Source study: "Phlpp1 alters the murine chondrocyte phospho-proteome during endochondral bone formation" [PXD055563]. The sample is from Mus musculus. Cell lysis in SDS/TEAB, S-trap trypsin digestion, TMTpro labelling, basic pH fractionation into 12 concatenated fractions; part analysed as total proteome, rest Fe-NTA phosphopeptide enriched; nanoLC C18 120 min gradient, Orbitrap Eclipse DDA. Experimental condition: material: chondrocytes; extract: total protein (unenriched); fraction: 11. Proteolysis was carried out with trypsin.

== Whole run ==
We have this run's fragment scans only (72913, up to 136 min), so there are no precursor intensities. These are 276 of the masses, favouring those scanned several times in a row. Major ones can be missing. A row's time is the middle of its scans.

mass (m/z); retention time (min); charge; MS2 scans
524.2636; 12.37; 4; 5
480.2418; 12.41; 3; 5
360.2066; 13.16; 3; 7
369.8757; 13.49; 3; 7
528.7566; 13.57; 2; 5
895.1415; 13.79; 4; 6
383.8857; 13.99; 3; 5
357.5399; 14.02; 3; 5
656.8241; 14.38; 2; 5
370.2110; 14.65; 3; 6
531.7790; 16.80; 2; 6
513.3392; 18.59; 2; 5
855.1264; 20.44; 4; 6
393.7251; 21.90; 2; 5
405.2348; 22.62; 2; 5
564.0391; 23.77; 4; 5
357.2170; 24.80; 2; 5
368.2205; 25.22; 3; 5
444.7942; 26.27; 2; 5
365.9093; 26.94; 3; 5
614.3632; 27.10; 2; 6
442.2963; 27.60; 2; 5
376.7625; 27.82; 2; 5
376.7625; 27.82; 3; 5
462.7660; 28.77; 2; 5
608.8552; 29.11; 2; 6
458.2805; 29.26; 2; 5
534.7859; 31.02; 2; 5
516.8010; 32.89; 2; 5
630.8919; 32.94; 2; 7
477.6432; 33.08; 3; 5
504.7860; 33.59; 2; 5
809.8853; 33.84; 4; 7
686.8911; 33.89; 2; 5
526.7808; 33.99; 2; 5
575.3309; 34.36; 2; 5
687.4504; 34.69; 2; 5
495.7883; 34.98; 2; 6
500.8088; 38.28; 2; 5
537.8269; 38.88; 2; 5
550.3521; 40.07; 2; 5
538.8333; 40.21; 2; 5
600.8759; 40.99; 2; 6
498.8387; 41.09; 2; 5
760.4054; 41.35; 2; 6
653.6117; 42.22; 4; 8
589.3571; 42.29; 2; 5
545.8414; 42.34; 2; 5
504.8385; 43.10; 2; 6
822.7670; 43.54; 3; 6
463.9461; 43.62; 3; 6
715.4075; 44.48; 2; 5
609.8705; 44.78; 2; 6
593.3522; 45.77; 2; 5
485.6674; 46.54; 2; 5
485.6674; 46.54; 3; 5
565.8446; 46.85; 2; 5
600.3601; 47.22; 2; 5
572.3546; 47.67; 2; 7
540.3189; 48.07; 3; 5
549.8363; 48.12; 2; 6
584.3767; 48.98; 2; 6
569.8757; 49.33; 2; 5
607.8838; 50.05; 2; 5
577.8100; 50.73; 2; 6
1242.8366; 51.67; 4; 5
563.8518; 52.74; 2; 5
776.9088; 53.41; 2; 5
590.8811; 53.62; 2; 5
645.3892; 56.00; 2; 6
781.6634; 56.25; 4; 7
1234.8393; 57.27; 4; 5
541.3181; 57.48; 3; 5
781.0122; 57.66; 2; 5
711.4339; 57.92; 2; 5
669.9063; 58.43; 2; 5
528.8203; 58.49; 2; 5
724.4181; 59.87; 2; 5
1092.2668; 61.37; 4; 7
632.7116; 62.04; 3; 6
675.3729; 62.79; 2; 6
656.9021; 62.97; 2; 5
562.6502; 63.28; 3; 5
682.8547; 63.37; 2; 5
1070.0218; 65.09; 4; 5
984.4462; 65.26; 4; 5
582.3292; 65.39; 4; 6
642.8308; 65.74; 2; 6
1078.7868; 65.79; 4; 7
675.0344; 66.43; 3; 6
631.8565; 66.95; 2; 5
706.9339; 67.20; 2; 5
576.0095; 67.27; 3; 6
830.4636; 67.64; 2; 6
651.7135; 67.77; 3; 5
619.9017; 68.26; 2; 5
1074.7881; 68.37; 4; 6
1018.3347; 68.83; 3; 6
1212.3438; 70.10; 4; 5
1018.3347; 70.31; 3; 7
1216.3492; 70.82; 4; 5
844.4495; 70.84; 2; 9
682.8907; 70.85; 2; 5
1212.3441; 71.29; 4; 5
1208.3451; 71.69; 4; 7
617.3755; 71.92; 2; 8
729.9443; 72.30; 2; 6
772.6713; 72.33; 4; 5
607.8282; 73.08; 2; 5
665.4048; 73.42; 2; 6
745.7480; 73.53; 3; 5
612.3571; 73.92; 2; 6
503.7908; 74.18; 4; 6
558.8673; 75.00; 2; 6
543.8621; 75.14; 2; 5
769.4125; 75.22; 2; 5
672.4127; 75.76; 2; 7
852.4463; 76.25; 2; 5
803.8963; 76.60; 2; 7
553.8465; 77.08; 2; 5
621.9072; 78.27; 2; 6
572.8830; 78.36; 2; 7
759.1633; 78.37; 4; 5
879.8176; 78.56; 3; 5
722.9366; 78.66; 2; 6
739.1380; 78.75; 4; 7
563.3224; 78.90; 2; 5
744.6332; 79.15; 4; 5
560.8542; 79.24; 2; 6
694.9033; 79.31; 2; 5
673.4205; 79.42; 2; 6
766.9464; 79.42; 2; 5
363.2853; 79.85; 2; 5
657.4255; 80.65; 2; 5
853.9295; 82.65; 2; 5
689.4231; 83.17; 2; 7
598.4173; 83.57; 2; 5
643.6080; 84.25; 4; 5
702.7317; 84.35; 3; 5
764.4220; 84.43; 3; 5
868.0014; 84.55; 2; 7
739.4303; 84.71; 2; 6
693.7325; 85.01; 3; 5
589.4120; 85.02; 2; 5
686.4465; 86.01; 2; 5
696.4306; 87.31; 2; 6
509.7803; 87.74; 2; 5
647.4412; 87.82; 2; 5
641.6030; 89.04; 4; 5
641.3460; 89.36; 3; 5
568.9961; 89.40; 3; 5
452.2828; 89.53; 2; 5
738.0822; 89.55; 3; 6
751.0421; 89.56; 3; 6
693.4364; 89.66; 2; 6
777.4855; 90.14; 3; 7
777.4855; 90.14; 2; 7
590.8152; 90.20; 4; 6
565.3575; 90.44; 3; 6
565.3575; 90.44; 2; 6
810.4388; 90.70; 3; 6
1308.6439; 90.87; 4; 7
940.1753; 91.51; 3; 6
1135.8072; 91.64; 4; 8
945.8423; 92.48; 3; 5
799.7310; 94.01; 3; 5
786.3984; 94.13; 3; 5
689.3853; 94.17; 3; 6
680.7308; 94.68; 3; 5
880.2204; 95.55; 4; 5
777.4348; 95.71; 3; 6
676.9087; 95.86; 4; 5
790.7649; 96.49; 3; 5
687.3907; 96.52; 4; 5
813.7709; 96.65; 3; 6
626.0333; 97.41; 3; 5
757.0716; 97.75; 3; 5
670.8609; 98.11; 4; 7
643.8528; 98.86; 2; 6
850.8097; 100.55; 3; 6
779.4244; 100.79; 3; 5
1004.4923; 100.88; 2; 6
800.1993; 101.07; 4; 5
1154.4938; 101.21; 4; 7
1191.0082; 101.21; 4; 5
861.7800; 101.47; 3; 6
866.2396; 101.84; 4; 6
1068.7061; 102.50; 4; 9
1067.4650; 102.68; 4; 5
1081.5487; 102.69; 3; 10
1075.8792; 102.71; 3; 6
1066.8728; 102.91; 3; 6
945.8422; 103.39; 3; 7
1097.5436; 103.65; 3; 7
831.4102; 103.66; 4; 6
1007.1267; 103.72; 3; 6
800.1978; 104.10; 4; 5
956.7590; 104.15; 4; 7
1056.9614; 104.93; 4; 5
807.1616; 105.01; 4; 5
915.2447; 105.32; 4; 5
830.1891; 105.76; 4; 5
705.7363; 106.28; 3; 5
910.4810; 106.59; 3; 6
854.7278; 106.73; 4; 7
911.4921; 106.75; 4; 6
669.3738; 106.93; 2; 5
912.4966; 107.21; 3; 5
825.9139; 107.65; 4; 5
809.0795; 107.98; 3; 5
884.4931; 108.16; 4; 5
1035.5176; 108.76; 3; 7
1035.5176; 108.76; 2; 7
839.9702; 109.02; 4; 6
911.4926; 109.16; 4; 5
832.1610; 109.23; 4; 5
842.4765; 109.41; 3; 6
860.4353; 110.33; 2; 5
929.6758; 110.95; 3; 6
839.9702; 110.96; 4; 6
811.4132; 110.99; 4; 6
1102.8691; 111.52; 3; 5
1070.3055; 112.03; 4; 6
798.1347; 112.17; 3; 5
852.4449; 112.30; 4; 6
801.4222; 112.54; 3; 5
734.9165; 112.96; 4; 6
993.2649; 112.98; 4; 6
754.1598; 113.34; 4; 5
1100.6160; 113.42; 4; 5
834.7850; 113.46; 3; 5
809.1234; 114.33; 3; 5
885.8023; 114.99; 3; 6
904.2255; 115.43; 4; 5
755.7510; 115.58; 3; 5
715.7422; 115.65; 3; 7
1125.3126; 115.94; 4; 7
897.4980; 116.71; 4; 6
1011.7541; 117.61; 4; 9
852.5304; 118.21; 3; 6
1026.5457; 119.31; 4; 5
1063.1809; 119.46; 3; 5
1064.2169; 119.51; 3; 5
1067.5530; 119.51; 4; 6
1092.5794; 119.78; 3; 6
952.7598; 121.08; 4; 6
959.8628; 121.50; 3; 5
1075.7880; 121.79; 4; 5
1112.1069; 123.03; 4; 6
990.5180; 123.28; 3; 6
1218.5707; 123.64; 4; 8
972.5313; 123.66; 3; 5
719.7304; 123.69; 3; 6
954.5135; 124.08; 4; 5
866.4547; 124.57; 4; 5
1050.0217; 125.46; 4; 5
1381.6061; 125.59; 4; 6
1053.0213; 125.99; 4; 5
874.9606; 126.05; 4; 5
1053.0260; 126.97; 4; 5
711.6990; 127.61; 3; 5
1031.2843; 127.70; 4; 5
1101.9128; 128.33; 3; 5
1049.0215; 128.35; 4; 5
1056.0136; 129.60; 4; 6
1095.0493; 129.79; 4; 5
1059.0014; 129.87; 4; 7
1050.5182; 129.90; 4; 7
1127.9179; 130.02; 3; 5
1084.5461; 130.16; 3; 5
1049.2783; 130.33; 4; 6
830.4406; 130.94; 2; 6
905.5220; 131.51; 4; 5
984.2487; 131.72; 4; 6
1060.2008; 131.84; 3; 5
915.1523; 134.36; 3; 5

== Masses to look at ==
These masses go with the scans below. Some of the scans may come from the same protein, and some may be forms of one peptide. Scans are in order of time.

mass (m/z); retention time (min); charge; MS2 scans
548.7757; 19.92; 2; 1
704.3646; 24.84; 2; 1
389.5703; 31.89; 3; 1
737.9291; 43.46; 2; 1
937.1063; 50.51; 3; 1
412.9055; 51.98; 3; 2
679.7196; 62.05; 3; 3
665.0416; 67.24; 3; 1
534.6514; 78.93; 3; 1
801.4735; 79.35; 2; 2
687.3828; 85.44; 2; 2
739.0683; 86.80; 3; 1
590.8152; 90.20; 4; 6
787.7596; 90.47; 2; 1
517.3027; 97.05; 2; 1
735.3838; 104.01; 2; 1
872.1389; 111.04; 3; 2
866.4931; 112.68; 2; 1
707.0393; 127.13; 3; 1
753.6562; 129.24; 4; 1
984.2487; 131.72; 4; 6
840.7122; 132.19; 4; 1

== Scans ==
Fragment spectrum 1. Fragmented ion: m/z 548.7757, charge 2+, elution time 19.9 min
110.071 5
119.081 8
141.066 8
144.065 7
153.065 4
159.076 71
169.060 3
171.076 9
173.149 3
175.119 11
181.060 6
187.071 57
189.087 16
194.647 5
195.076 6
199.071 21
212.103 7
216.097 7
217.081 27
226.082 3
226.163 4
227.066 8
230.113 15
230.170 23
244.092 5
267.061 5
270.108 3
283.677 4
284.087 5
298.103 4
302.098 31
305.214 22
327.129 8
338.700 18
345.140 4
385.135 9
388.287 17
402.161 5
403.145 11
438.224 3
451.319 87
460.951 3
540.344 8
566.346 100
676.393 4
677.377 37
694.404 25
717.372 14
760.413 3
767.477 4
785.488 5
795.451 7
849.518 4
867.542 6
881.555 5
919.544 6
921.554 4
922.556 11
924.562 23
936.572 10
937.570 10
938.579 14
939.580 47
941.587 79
Annotation: {"y1": 451.319, "y2": 566.346, "y3": 694.404, "y4": 795.451, "b2": 187.071, "b3": 302.098, "b4": 403.145, "y3-H2O": 676.393, "y3-NH3": 677.377, "b2-H2O": 169.060, "b3-H2O": 284.087, "b4-H2O": 385.135, "a2": 159.076, "int DT-CO": 189.087, "int DT-H2O": 199.071, "int TQ-H2O": 212.103, "int QD-CO": 216.097, "int DT": 217.081, "int TQ": 230.113, "int QD": 244.092, "int DTQ-H2O": 327.129, "int DTQ": 345.140, "intact tag": 305.214}
Ranked matches:
1. DADTQDK[TMTpro], 0.98
Source protein: Bifunctional UDP-N-acetylglucosamine 2-epimerase/N-acetylmannosamine kinase (Gne, Q91WG8)

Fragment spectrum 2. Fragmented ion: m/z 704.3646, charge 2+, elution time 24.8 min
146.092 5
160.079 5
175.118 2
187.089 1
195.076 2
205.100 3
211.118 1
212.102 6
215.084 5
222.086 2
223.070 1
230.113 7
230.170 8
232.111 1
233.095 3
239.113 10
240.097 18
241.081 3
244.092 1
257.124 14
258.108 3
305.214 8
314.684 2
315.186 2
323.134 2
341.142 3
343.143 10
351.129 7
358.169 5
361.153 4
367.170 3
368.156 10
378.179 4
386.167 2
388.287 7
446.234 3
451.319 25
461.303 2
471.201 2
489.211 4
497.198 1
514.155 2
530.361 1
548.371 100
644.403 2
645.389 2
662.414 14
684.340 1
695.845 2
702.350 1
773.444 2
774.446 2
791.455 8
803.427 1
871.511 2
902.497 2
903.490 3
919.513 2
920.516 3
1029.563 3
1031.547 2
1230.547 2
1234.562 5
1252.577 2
Annotation: {"y1": 451.319, "y2": 548.371, "y3": 662.414, "y4": 791.455, "y5": 919.513, "b2": 233.095, "b3": 361.153, "b4": 489.211, "y2-H2O": 530.361, "y3-H2O": 644.403, "y3-NH3": 645.389, "y4-H2O": 773.444, "y6-H2O": 1029.563, "b2-H2O": 215.084, "b3-H2O": 343.143, "b4-H2O": 471.201, "a2": 205.100, "precursor-NH3++": 695.845, "int NP": 212.102, "int TQ": 230.113, "int QE-H2O": 240.097, "int EN": 244.092, "int QQ": 257.124, "int QE": 258.108, "int ENP-H2O": 323.134, "int ENP": 341.142, "int TQQ": 358.169, "int QQE-H2O": 368.156, "int QQE": 386.167, "intact tag": 305.214}
Ranked matches:
1. MTQQQENPK[TMTpro], 0.99
Source protein: Protein flightless-1 homolog (Flii, Q9JJ28)

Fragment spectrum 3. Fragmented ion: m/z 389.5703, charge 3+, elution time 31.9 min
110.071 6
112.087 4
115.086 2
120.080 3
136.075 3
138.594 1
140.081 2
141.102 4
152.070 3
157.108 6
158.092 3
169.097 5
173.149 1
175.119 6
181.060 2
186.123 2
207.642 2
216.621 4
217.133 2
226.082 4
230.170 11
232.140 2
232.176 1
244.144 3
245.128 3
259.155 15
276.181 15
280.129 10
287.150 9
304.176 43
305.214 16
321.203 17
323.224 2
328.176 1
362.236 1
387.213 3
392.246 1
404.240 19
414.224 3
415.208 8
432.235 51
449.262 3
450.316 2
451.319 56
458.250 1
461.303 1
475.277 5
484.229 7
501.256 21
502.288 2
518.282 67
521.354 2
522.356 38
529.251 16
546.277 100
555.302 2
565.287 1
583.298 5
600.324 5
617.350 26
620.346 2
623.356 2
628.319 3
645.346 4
Annotation: {"y1": 451.319, "y2": 522.356, "b2": 304.176, "b3": 432.235, "b3++": 216.621, "b4": 546.277, "b5": 645.346, "b2-NH3": 287.150, "b3-H2O": 414.224, "b3-NH3": 415.208, "b4-NH3": 529.251, "b5-NH3": 628.319, "a2": 276.181, "a3": 404.240, "a4": 518.282, "a5": 617.350, "imm. R-NH3": 112.087, "imm. F": 120.080, "intact tag": 305.214}
Ranked matches:
1. RFQNVAK[TMTpro], 0.98
Source protein: Endoplasmin (Hsp90b1, P08113)

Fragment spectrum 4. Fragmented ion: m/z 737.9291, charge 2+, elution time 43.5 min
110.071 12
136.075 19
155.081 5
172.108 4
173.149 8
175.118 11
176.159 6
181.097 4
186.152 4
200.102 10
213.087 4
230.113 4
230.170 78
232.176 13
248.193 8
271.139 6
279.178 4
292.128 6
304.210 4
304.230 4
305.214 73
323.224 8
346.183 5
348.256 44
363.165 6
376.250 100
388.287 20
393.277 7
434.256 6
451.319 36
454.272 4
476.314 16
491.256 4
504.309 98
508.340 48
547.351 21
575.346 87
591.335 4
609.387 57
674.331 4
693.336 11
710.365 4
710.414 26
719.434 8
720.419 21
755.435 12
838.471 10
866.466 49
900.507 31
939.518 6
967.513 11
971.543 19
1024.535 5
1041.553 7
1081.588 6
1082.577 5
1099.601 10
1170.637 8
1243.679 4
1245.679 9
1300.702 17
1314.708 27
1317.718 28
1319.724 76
Annotation: {"y1": 451.319, "y2": 508.340, "y3": 609.387, "y5": 900.507, "y6": 971.543, "y7": 1099.601, "b1": 376.250, "b2": 504.309, "b3": 575.346, "b5": 866.466, "b6": 967.513, "b7": 1024.535, "y4-H2O": 719.434, "y4-NH3": 720.419, "y7-H2O": 1081.588, "y7-NH3": 1082.577, "a1": 348.256, "a2": 476.314, "a3": 547.351, "a5": 838.471, "a6": 939.518, "int QA-CO": 172.108, "int QA": 200.102, "int QT": 230.113, "int YQ": 292.128, "int QAY": 363.165, "imm. Y": 136.075, "intact tag": 305.214}
Ranked matches:
1. [TMTpro]-AQAYQTGK[TMTpro], 0.99
Source protein: Endoplasmin (Hsp90b1, P08113)

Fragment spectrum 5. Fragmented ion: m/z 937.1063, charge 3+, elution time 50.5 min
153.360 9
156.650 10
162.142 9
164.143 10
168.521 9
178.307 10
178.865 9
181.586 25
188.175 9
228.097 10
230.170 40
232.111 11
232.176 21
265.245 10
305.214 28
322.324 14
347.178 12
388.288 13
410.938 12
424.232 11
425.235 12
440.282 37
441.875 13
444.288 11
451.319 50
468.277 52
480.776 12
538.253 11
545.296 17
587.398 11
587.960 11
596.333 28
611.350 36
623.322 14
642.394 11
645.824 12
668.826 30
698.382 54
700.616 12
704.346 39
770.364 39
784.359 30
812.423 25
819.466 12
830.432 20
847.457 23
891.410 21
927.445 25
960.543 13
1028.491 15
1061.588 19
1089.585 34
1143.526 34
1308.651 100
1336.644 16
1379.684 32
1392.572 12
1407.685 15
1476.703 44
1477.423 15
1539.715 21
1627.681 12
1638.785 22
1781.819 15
Annotation: {"y1": 451.319, "y2": 611.350, "y3": 698.382, "y4": 812.423, "y5": 927.445, "y6": 1028.491, "y7": 1143.526, "b4": 847.457, "b4++": 424.232, "b5": 960.543, "b5++": 480.776, "b6": 1089.585, "b6++": 545.296, "b8": 1336.644, "b8++": 668.826, "b9": 1407.685, "b9++": 704.346, "b10++": 784.359, "b12": 1781.819, "b12++": 891.410, "b4-NH3": 830.432, "a4": 819.466, "a6": 1061.588, "a8": 1308.651, "a9": 1379.684, "intact tag": 305.214}
Ranked matches:
1. [TMTpro]-REQELESC[Carbamidomethyl]AC[Carbamidomethyl]VDTDNSC[Carbamidomethyl]K[TMTpro], 0.99
Source protein: Disintegrin and metalloproteinase domain-containing protein 17 (Adam17, Q9Z0F8)

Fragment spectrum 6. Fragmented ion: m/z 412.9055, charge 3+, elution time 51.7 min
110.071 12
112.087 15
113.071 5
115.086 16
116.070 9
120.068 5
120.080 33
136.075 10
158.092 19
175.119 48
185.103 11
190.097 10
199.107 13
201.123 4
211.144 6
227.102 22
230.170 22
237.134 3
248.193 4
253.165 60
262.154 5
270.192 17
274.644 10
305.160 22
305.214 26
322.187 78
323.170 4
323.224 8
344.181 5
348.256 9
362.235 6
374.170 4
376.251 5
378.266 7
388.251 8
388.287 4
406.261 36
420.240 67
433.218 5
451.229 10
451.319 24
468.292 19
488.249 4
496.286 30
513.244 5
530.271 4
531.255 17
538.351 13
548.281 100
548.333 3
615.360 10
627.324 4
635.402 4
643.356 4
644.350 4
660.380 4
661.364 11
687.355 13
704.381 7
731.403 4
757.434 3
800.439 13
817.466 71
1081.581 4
Annotation: {"y1": 175.119, "y2": 322.187, "y3": 451.229, "y4": 548.281, "y4++": 274.644, "y5": 704.381, "y6": 817.466, "b1": 420.240, "y1-NH3": 158.092, "y2-NH3": 305.160, "y3-H2O": 433.218, "y4-H2O": 530.271, "y4-NH3": 531.255, "y5-NH3": 687.355, "y5-NH3++": 344.181, "y6-NH3": 800.439, "int PE-CO": 199.107, "int PE": 227.102, "int IR": 270.192, "int PEF": 374.170, "int IRPE": 496.286, "imm. R-NH3": 112.087, "imm. F": 120.080, "intact tag": 305.214}
Ranked matches:
1. [TMTpro]-DIRPEFR, 0.99
Source protein: Nuclear factor 1 X-type (Nfix, P70257)

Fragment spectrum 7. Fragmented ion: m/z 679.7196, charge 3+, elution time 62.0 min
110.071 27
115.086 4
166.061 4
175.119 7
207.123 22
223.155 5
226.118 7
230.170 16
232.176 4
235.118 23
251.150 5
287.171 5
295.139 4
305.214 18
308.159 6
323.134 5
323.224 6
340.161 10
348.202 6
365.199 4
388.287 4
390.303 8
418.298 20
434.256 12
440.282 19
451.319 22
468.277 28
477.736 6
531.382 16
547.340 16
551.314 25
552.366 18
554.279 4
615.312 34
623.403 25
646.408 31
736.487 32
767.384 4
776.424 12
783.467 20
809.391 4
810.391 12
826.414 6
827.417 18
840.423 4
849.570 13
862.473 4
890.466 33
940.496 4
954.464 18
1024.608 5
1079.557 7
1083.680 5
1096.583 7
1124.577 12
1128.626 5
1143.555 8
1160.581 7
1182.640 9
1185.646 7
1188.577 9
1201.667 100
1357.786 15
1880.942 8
Annotation: {"y1": 451.319, "y2": 552.366, "y3": 623.403, "y4": 736.487, "y5": 849.570, "y7": 1083.680, "b1": 468.277, "b2": 615.312, "b4": 840.423, "b5": 954.464, "b7": 1188.577, "b2-CH4SO": 551.314, "b4-CH4SO": 776.424, "b5-CH4SO": 890.466, "b7-CH4SO": 1124.577, "a1": 440.282, "a7": 1160.581, "int PQN": 340.161, "int PHI": 348.202, "imm. H": 110.071, "intact tag": 305.214}
Ranked matches:
1. [TMTpro]-YM[Oxidation]PQNPHIIATK[TMTpro], 0.99
Source protein: Histone-binding protein RBBP7 (Rbbp7, Q60973)

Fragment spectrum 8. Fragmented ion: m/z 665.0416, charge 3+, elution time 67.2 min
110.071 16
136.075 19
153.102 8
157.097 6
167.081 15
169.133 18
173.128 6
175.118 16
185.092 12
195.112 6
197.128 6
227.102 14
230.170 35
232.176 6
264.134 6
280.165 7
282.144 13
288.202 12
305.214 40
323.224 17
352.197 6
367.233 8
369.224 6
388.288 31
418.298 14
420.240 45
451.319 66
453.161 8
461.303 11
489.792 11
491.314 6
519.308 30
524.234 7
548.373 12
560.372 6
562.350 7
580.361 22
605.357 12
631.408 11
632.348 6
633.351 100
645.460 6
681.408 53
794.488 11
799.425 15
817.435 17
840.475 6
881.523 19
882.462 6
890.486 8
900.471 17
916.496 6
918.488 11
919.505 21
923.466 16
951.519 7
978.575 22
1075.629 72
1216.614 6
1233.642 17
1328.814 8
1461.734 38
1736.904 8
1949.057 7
Annotation: {"y1": 451.319, "y2": 580.361, "y3": 681.408, "y4": 794.488, "y5": 881.523, "y6": 978.575, "y6++": 489.792, "y7": 1075.629, "b1": 420.240, "b2": 519.308, "b3": 633.351, "b5": 817.435, "b6": 918.488, "y2-H2O": 562.350, "b5-H2O": 799.425, "b6-H2O": 900.471, "a2": 491.314, "a3": 605.357, "a6": 890.486, "int PS-CO": 157.097, "int PS-H2O": 167.081, "int PS": 185.092, "int PP": 195.112, "int PPS-H2O": 264.134, "int PPS": 282.144, "intact tag": 305.214}
Ranked matches:
1. [TMTpro]-DVNPSTPPSITEK[TMTpro], 0.99
Source protein: Zinc transporter ZIP6 (Slc39a6, Q8C145)

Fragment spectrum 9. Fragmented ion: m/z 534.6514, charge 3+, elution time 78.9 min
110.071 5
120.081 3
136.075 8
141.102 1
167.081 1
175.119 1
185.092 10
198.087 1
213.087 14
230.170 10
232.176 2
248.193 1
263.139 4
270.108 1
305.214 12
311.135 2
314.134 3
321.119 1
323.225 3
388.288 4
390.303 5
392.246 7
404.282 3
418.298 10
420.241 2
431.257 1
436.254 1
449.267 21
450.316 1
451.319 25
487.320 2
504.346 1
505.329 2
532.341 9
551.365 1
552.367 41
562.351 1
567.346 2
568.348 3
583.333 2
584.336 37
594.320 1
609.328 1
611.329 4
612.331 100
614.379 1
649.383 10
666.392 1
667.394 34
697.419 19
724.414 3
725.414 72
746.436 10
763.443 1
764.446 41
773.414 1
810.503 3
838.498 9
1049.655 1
Annotation: {"y1": 451.319, "y2": 552.367, "y3": 667.394, "y4": 764.446, "b1": 392.246, "b2": 449.267, "b3": 612.331, "b4": 725.414, "b5": 838.498, "y3-H2O": 649.383, "y4-H2O": 746.436, "b2-H2O": 431.257, "b3-H2O": 594.320, "a3": 584.336, "a4": 697.419, "a5": 810.503, "int PD-CO": 185.092, "int PD": 213.087, "int PDT": 314.134, "imm. Y": 136.075, "intact tag": 305.214}
Ranked matches:
1. [TMTpro]-SGYLLPDTK[TMTpro], 0.99
Source protein: Endoplasmin (Hsp90b1, P08113)

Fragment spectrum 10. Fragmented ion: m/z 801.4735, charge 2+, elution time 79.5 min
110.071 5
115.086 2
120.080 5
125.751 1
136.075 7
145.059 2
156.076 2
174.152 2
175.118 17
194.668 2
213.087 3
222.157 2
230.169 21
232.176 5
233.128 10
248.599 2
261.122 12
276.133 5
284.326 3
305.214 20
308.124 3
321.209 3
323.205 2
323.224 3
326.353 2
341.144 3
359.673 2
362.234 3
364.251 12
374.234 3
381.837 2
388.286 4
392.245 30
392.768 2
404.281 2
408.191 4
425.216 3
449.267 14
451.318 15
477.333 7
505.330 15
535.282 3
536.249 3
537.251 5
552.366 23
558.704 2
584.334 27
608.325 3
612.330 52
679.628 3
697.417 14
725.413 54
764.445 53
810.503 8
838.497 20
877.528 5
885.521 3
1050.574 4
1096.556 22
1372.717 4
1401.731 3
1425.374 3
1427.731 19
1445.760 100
Same neutral mass as scan 9, at another charge. Recurring here: scan 9's b1, b2, b3, b4, b5, y1, y2 and y4.
Annotation: {"y1": 451.318, "y2": 552.366, "y4": 764.445, "y5": 877.528, "b1": 392.245, "b2": 449.267, "b3": 612.330, "b4": 725.413, "b5": 838.497, "b7": 1050.574, "a1": 364.251, "a3": 584.334, "a4": 697.417, "a5": 810.503, "int PD": 213.087, "imm. Y": 136.075, "intact tag": 305.214}
Ranked matches:
1. [TMTpro]-SGYLLPDTK[TMTpro], 0.99
Source protein: Endoplasmin (Hsp90b1, P08113)

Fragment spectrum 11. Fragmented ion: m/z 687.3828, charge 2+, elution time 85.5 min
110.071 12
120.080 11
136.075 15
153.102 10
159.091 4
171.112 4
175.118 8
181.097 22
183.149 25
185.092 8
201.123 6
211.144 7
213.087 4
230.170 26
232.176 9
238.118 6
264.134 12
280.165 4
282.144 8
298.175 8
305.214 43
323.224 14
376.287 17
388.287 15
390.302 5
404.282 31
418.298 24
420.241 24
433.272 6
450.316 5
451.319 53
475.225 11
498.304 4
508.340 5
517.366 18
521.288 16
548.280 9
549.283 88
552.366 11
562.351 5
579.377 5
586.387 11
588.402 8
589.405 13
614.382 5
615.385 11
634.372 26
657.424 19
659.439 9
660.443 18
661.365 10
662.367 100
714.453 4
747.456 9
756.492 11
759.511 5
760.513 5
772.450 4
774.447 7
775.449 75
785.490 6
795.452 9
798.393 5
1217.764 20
Annotation: -
Ranked matches: unknown

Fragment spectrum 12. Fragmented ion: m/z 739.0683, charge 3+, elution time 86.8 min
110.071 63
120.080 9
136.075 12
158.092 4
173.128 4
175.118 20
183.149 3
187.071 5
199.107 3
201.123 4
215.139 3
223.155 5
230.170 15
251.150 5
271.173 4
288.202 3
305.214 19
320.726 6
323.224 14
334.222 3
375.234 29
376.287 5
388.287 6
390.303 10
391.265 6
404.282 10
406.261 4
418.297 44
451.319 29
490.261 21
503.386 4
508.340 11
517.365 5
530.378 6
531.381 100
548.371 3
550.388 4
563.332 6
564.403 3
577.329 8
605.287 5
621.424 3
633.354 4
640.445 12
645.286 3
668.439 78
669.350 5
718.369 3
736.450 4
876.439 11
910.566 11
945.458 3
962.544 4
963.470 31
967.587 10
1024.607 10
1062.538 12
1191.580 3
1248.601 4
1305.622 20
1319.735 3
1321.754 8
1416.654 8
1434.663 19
Annotation: {"y1": 175.118, "y2": 288.202, "y3": 375.234, "y4": 490.261, "y5": 605.287, "y6": 718.369, "y8": 876.439, "y9": 963.470, "y10": 1062.538, "y11": 1191.580, "y12": 1248.601, "y13": 1305.622, "y14": 1434.663, "b1": 418.297, "b2": 531.381, "b3": 668.439, "b4++": 391.265, "b5": 910.566, "b6": 967.587, "b7": 1024.607, "b8++": 577.329, "y1-NH3": 158.092, "y2-NH3": 271.173, "y9-H2O": 945.458, "y14-H2O": 1416.654, "a1": 390.303, "a2": 503.386, "a3": 640.445, "int SI-CO": 173.128, "int EG": 187.071, "int SI": 201.123, "int TI": 215.139, "int LH-CO": 223.155, "int LH": 251.150, "imm. H": 110.071, "intact tag": 305.214}
Ranked matches:
1. [TMTpro]-ILHIEGGEVSGTIDDSIR, 0.99
Source protein: Bifunctional UDP-N-acetylglucosamine 2-epimerase/N-acetylmannosamine kinase (Gne, Q91WG8)

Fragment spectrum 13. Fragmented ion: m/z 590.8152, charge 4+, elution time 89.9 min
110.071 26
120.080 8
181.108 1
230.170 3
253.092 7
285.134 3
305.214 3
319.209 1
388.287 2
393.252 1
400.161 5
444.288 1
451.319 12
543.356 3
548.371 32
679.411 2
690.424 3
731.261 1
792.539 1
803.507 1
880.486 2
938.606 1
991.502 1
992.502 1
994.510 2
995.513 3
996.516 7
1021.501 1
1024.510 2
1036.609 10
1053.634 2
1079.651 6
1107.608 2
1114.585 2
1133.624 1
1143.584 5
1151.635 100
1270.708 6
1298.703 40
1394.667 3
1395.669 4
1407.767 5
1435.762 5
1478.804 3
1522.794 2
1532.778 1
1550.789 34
Annotation: {"y1": 451.319, "y2": 548.371, "y3": 679.411, "b6": 1036.609, "b7": 1151.635, "b8": 1298.703, "b9": 1435.762, "b10": 1550.789, "b2-NH3": 543.356, "b3-NH3": 690.424, "b4-NH3": 803.507, "b7-H2O": 1133.624, "b10-H2O": 1532.778, "a8": 1270.708, "a9": 1407.767, "a10": 1522.794, "int HD": 253.092, "int FH": 285.134, "int DFH": 400.161, "imm. H": 110.071, "imm. F": 120.080, "intact tag": 305.214}
Ranked matches:
1. [TMTpro]-RVFITDDFHDMMPK[TMTpro], 0.99
Source protein: Endoplasmin (Hsp90b1, P08113)

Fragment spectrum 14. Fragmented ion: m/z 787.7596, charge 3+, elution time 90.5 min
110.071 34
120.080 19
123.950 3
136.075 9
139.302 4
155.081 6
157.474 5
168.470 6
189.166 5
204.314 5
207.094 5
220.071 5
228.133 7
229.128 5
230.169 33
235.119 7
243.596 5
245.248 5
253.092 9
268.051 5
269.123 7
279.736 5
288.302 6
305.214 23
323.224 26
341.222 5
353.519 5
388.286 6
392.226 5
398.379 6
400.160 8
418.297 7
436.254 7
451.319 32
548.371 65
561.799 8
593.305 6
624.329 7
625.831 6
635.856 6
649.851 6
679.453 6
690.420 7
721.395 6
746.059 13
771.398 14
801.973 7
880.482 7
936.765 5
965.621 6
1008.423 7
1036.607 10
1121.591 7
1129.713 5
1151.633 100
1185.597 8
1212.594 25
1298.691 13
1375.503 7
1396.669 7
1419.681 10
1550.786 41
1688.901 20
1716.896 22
Annotation: {"y1": 451.319, "y2": 548.371, "b6": 1036.607, "b7": 1151.633, "b8": 1298.691, "b8++": 649.851, "b10": 1550.786, "b3-NH3": 690.420, "a3": 679.453, "int HD": 253.092, "int DFH": 400.160, "imm. H": 110.071, "imm. F": 120.080, "intact tag": 305.214}
Ranked matches:
1. [TMTpro]-RVFITDDFHDMMPK[TMTpro] picked at isotope +1, 0.50
2. something else, 0.50
Source protein: Endoplasmin (Hsp90b1, P08113), if the peptide is right

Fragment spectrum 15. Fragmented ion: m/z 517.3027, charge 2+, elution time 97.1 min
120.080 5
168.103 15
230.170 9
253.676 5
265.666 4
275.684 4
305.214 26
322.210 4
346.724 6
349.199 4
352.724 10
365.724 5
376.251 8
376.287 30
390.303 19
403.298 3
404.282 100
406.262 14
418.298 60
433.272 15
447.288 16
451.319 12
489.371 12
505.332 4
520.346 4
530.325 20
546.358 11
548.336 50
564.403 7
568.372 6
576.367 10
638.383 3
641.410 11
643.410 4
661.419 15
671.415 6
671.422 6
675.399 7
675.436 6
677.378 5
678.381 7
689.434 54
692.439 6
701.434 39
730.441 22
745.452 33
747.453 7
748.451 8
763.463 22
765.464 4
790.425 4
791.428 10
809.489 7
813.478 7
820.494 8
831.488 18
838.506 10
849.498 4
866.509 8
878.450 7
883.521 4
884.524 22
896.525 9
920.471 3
Annotation: -
Ranked matches: no confident match

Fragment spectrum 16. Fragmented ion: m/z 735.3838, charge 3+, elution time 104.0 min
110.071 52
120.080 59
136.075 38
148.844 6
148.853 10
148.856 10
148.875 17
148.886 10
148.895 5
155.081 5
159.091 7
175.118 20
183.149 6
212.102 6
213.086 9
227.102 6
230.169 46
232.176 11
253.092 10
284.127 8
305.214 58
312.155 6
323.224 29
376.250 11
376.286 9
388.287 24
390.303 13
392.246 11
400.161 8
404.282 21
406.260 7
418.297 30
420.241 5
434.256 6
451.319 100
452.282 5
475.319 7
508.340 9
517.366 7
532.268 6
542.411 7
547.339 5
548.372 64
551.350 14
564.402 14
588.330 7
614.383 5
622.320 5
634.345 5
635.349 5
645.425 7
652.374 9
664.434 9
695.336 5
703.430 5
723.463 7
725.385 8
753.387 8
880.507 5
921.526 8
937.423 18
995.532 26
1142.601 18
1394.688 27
Against scan 13, the neutral mass is about 156.10 Da lighter. The peaks in common include that scan's y1 and y2. Moved by the same mass: scan 13's b6 to 880.507 (b5 here), b7 to 995.532 (b6 here), b8 to 1142.601 (b7 here), b10 to 1394.688 (b9 here).
Annotation: {"y1": 451.319, "y2": 548.372, "b1": 404.282, "b2": 551.350, "b3": 664.434, "b5": 880.507, "b6": 995.532, "b7": 1142.601, "b9": 1394.688, "a1": 376.286, "int HD": 253.092, "int DFH": 400.161, "imm. H": 110.071, "imm. F": 120.080, "intact tag": 305.214}
Ranked matches:
1. [TMTpro]-VFITDDFHDMMPK[TMTpro], 0.99
Source protein: Endoplasmin (Hsp90b1, P08113)

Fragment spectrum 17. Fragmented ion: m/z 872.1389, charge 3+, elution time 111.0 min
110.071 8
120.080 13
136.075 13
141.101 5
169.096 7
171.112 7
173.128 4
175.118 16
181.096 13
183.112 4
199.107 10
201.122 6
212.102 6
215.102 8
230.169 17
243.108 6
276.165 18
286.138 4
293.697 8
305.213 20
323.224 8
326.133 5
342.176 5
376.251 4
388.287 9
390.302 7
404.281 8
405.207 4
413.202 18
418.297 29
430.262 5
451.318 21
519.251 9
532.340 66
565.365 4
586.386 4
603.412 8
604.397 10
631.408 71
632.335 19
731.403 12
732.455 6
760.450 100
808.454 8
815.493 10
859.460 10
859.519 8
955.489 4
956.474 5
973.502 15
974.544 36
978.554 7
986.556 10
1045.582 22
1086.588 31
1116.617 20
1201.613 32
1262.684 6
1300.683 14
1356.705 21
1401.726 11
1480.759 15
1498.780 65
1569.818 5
Annotation: {"y1": 175.118, "y2": 276.165, "y3": 405.207, "y4": 519.251, "y5": 632.335, "y6": 731.403, "y7": 859.460, "y8": 973.502, "y9": 1086.588, "y10": 1201.613, "y11": 1300.683, "y12": 1401.726, "y13": 1498.780, "y14": 1569.818, "b1": 418.297, "b2": 532.340, "b3": 631.408, "b4": 760.450, "b5": 859.519, "b6": 974.544, "b7": 1045.582, "b8": 1116.617, "y8-H2O": 955.489, "y8-NH3": 956.474, "y13-H2O": 1480.759, "a1": 390.302, "a3": 603.412, "a4": 732.455, "int AP-CO": 141.101, "int AP": 169.096, "int PT-CO": 171.112, "int TV-CO": 173.128, "int PT-H2O": 181.096, "int TV-H2O": 183.112, "int PT": 199.107, "int TV": 201.122, "int VD": 215.102, "int NQ": 243.108, "int VDA": 286.138, "int NQV": 342.176, "int PTVD": 413.202, "intact tag": 305.213}
Ranked matches:
1. [TMTpro]-LNVEVDAAPTVDLNQVLNETR, 0.99

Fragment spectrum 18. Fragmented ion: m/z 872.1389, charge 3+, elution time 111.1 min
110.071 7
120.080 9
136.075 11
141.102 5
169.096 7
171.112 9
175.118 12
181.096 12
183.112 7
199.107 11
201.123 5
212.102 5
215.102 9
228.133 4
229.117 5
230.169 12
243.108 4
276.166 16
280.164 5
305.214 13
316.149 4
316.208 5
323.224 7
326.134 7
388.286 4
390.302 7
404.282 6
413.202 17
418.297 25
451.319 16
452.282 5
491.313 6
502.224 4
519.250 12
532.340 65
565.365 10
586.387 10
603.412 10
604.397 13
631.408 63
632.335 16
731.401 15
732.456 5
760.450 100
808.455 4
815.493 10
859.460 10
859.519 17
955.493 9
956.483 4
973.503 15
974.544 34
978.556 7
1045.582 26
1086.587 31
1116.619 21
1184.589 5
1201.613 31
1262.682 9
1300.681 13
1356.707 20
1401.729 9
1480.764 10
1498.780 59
The same precursor as scan 17 and at about the same time. The peaks in common include scan 17's y6, y7, y8, y9, y10, y11, y12 and y13.
Annotation: {"y1": 175.118, "y2": 276.166, "y4": 519.250, "y5": 632.335, "y6": 731.401, "y7": 859.460, "y8": 973.503, "y9": 1086.587, "y10": 1201.613, "y11": 1300.681, "y12": 1401.729, "y13": 1498.780, "b1": 418.297, "b2": 532.340, "b3": 631.408, "b4": 760.450, "b5": 859.519, "b6": 974.544, "b7": 1045.582, "b8": 1116.619, "y4-NH3": 502.224, "y8-H2O": 955.493, "y8-NH3": 956.483, "y10-NH3": 1184.589, "y13-H2O": 1480.764, "a1": 390.302, "a3": 603.412, "a4": 732.456, "int AP-CO": 141.102, "int AP": 169.096, "int PT-CO": 171.112, "int PT-H2O": 181.096, "int TV-H2O": 183.112, "int PT": 199.107, "int TV": 201.123, "int VD": 215.102, "int LN": 228.133, "int VE": 229.117, "int NQ": 243.108, "int TVD": 316.149, "int PTVD": 413.202, "intact tag": 305.214}
Ranked matches:
1. [TMTpro]-LNVEVDAAPTVDLNQVLNETR, 0.99

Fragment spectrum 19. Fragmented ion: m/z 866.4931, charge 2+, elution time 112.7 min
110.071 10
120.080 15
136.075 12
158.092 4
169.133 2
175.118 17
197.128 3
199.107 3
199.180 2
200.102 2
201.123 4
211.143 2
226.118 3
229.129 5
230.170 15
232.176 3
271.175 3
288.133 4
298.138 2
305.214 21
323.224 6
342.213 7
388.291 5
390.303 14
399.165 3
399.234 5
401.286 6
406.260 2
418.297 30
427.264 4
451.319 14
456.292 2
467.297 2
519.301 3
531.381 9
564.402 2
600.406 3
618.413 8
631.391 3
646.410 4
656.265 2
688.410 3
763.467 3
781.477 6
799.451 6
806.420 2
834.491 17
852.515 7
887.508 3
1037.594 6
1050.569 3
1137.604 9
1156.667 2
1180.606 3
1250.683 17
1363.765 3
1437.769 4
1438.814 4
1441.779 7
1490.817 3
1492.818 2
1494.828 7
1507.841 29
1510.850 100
Annotation: {"y1": 175.118, "y3": 401.286, "b1": 418.297, "b2": 531.381, "b3": 618.413, "b4": 781.477, "b5": 852.515, "b7": 1037.594, "y1-NH3": 158.092, "y2-NH3": 271.175, "y5-CH4SO": 631.391, "y6-CH4SO": 688.410, "y8-CH4SO": 887.508, "y9-CH4SO": 1050.569, "y10-CH4SO": 1137.604, "y11-CH4SO": 1250.683, "b3-H2O": 600.406, "b4-H2O": 763.467, "a1": 390.303, "precursor-CH4SO++": 834.491, "imm. F": 120.080, "imm. Y": 136.075, "intact tag": 305.214}
Ranked matches:
1. [TMTpro]-IISYAQGFM[Oxidation]LLR, 0.99
Source protein: 6-phosphogluconate dehydrogenase, decarboxylating (Pgd, Q9DCD0)

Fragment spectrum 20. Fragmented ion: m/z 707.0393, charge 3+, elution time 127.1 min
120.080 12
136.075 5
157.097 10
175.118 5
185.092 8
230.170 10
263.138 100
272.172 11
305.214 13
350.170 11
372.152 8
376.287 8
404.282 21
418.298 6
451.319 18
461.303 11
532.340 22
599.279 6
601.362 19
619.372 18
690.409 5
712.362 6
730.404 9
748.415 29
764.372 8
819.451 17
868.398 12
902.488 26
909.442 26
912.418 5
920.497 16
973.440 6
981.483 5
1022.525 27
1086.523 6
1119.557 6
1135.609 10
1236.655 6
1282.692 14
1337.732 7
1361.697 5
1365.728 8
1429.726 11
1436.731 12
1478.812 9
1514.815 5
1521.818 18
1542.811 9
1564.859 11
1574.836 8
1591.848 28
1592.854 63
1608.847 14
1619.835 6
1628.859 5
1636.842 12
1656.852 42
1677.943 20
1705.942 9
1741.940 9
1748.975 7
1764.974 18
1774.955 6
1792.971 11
Annotation: -
Ranked matches: unidentified

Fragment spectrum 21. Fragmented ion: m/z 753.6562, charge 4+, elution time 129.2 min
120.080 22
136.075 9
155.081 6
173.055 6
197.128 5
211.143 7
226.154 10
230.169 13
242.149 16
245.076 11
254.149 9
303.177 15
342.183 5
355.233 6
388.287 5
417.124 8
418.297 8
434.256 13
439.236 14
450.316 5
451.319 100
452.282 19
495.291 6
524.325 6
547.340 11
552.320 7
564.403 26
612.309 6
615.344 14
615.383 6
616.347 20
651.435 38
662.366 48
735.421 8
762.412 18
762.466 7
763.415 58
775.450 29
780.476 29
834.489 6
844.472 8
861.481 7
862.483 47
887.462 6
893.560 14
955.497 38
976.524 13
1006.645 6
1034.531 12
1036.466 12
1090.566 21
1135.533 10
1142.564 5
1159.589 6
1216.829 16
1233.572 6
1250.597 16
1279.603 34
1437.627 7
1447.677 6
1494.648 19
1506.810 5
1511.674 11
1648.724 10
Annotation: {"y1": 451.319, "y2": 564.403, "y3": 651.435, "y4": 780.476, "y5": 893.560, "y6": 1006.645, "b1": 434.256, "b2": 547.340, "b3": 662.366, "b4": 775.450, "b5": 862.483, "b6": 976.524, "b7": 1090.566, "b8": 1250.597, "b11": 1511.674, "y4-H2O": 762.466, "b5-H2O": 844.472, "b8-NH3": 1233.572, "b10-NH3": 1437.627, "b11-CH4SO": 1447.677, "b11-NH3": 1494.648, "b13-NH3": 1648.724, "a5": 834.489, "int GP": 155.081, "int LQ": 242.149, "int PGV": 254.149, "int LQL": 355.233, "int PGVLQ": 495.291}
Ranked matches:
1. [TMTpro]-ELDLSNNC[Carbamidomethyl]M[Oxidation]GGPGVLQLLESLK[TMTpro], 0.99
Source protein: Ribonuclease inhibitor (Rnh1, Q91VI7)

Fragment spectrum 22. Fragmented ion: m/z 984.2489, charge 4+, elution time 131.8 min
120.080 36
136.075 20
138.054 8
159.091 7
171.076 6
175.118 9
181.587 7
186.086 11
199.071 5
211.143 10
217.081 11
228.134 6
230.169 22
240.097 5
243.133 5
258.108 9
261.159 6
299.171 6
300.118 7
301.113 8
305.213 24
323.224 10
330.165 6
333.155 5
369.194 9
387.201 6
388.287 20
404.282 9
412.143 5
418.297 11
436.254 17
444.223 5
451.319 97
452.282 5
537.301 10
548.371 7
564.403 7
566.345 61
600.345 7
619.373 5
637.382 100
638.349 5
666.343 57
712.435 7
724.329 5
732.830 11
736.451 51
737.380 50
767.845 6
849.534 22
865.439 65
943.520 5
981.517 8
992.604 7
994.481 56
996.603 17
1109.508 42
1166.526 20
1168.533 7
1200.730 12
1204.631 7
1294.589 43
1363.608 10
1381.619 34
Annotation: {"y1": 451.319, "y2": 566.345, "y3": 637.382, "y4": 736.451, "y5": 849.534, "y6": 996.603, "b1": 436.254, "b2": 537.301, "b3": 666.343, "b4": 737.380, "b5": 865.439, "b6": 994.481, "b7": 1109.508, "b8": 1166.526, "b9": 1294.589, "b10": 1381.619, "y3-H2O": 619.373, "b10-H2O": 1363.608, "a3": 638.349, "int GQ": 186.086, "int SE-H2O": 199.071, "int SE": 217.081, "int QE-H2O": 240.097, "int EL": 243.133, "int QE": 258.108, "int FL": 261.159, "int IGQ": 299.171, "int DGQ": 301.113, "int SEL": 330.165, "int GQF": 333.155, "imm. F": 120.080, "imm. Y": 136.075, "intact tag": 305.213}
Ranked matches:
1. [TMTpro]-MTEAQEDGQSTSELIGQFGVGFYSAFLVADK[TMTpro], 0.99
Source protein: Endoplasmin (Hsp90b1, P08113)

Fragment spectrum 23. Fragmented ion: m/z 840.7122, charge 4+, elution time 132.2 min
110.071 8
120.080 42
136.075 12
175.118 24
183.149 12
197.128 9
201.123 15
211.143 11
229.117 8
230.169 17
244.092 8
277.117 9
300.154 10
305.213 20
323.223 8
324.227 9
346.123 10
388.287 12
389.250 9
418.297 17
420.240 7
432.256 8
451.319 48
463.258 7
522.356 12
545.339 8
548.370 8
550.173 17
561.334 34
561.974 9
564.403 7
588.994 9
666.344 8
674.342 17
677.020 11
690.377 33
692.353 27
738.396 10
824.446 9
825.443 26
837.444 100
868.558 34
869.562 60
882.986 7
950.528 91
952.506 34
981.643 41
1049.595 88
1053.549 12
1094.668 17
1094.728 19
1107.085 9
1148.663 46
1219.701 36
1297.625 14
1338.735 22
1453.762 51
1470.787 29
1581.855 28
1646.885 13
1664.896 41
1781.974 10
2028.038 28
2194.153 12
Annotation: {"y1": 175.118, "y3": 389.250, "y5": 561.334, "y6": 690.377, "y7": 837.444, "y8": 950.528, "y9": 1049.595, "y10": 1148.663, "y11": 1219.701, "b8": 1581.855, "b10": 1781.974, "b12": 2028.038, "b9-H2O": 1664.896, "b14-H2O": 2194.153, "int TV": 201.123, "int DL": 229.117, "int FE": 277.117, "int DLA": 300.154, "imm. F": 120.080, "intact tag": 305.213}
Ranked matches:
1. IK[TMTpro]EDEDDK[TMTpro]TVMDLAVVLFETATLR, 0.99
Source protein: Endoplasmin (Hsp90b1, P08113)

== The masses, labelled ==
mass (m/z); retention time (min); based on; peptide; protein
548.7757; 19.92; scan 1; DADTQDK[TMTpro]; Gne
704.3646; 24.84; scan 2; MTQQQENPK[TMTpro]; Flii
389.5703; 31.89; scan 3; RFQNVAK[TMTpro]; Hsp90b1
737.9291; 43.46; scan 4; [TMTpro]-AQAYQTGK[TMTpro]; Hsp90b1
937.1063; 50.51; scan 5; [TMTpro]-REQELESC[Carbamidomethyl]AC[Carbamidomethyl]VDTDNSC[Carbamidomethyl]K[TMTpro]; Adam17
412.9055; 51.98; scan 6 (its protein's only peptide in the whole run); [TMTpro]-DIRPEFR; Nfix (rests on one peptide)
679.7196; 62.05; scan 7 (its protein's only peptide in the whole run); [TMTpro]-YM[Oxidation]PQNPHIIATK[TMTpro]; Rbbp7 (rests on one peptide)
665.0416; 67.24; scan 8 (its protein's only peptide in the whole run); [TMTpro]-DVNPSTPPSITEK[TMTpro]; Slc39a6 (rests on one peptide)
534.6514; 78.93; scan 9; [TMTpro]-SGYLLPDTK[TMTpro]; Hsp90b1
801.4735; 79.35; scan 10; [TMTpro]-SGYLLPDTK[TMTpro]; Hsp90b1
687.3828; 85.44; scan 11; no label; -
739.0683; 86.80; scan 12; [TMTpro]-ILHIEGGEVSGTIDDSIR; Gne
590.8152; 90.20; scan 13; [TMTpro]-RVFITDDFHDMMPK[TMTpro]; Hsp90b1
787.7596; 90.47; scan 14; [TMTpro]-RVFITDDFHDMMPK[TMTpro] picked at isotope +1 (only a guess); Hsp90b1, if the peptide is right
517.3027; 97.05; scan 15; no label; -
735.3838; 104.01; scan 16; [TMTpro]-VFITDDFHDMMPK[TMTpro]; Hsp90b1
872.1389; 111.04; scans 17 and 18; [TMTpro]-LNVEVDAAPTVDLNQVLNETR; -
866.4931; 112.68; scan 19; [TMTpro]-IISYAQGFM[Oxidation]LLR; Pgd
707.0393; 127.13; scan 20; no label; -
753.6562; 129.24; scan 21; [TMTpro]-ELDLSNNC[Carbamidomethyl]M[Oxidation]GGPGVLQLLESLK[TMTpro]; Rnh1
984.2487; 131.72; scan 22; [TMTpro]-MTEAQEDGQSTSELIGQFGVGFYSAFLVADK[TMTpro]; Hsp90b1
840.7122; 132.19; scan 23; IK[TMTpro]EDEDDK[TMTpro]TVMDLAVVLFETATLR; Hsp90b1

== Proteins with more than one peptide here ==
- Scans 1 and 12: 2 peptides of Bifunctional UDP-N-acetylglucosamine 2-epimerase/N-acetylmannosamine kinase (Gne, Q91WG8). These scans cover residues 130-147 and 336-342 of its 722 residues.
- Scans 3, 4, 9, 10, 13, 16, 22 and 23: 7 peptides of Endoplasmin (Hsp90b1, P08113). These scans cover residues 178-208, 415-428, 587-593, 664-671 and 701-733 of its 802 residues. Scan 14 may belong here too.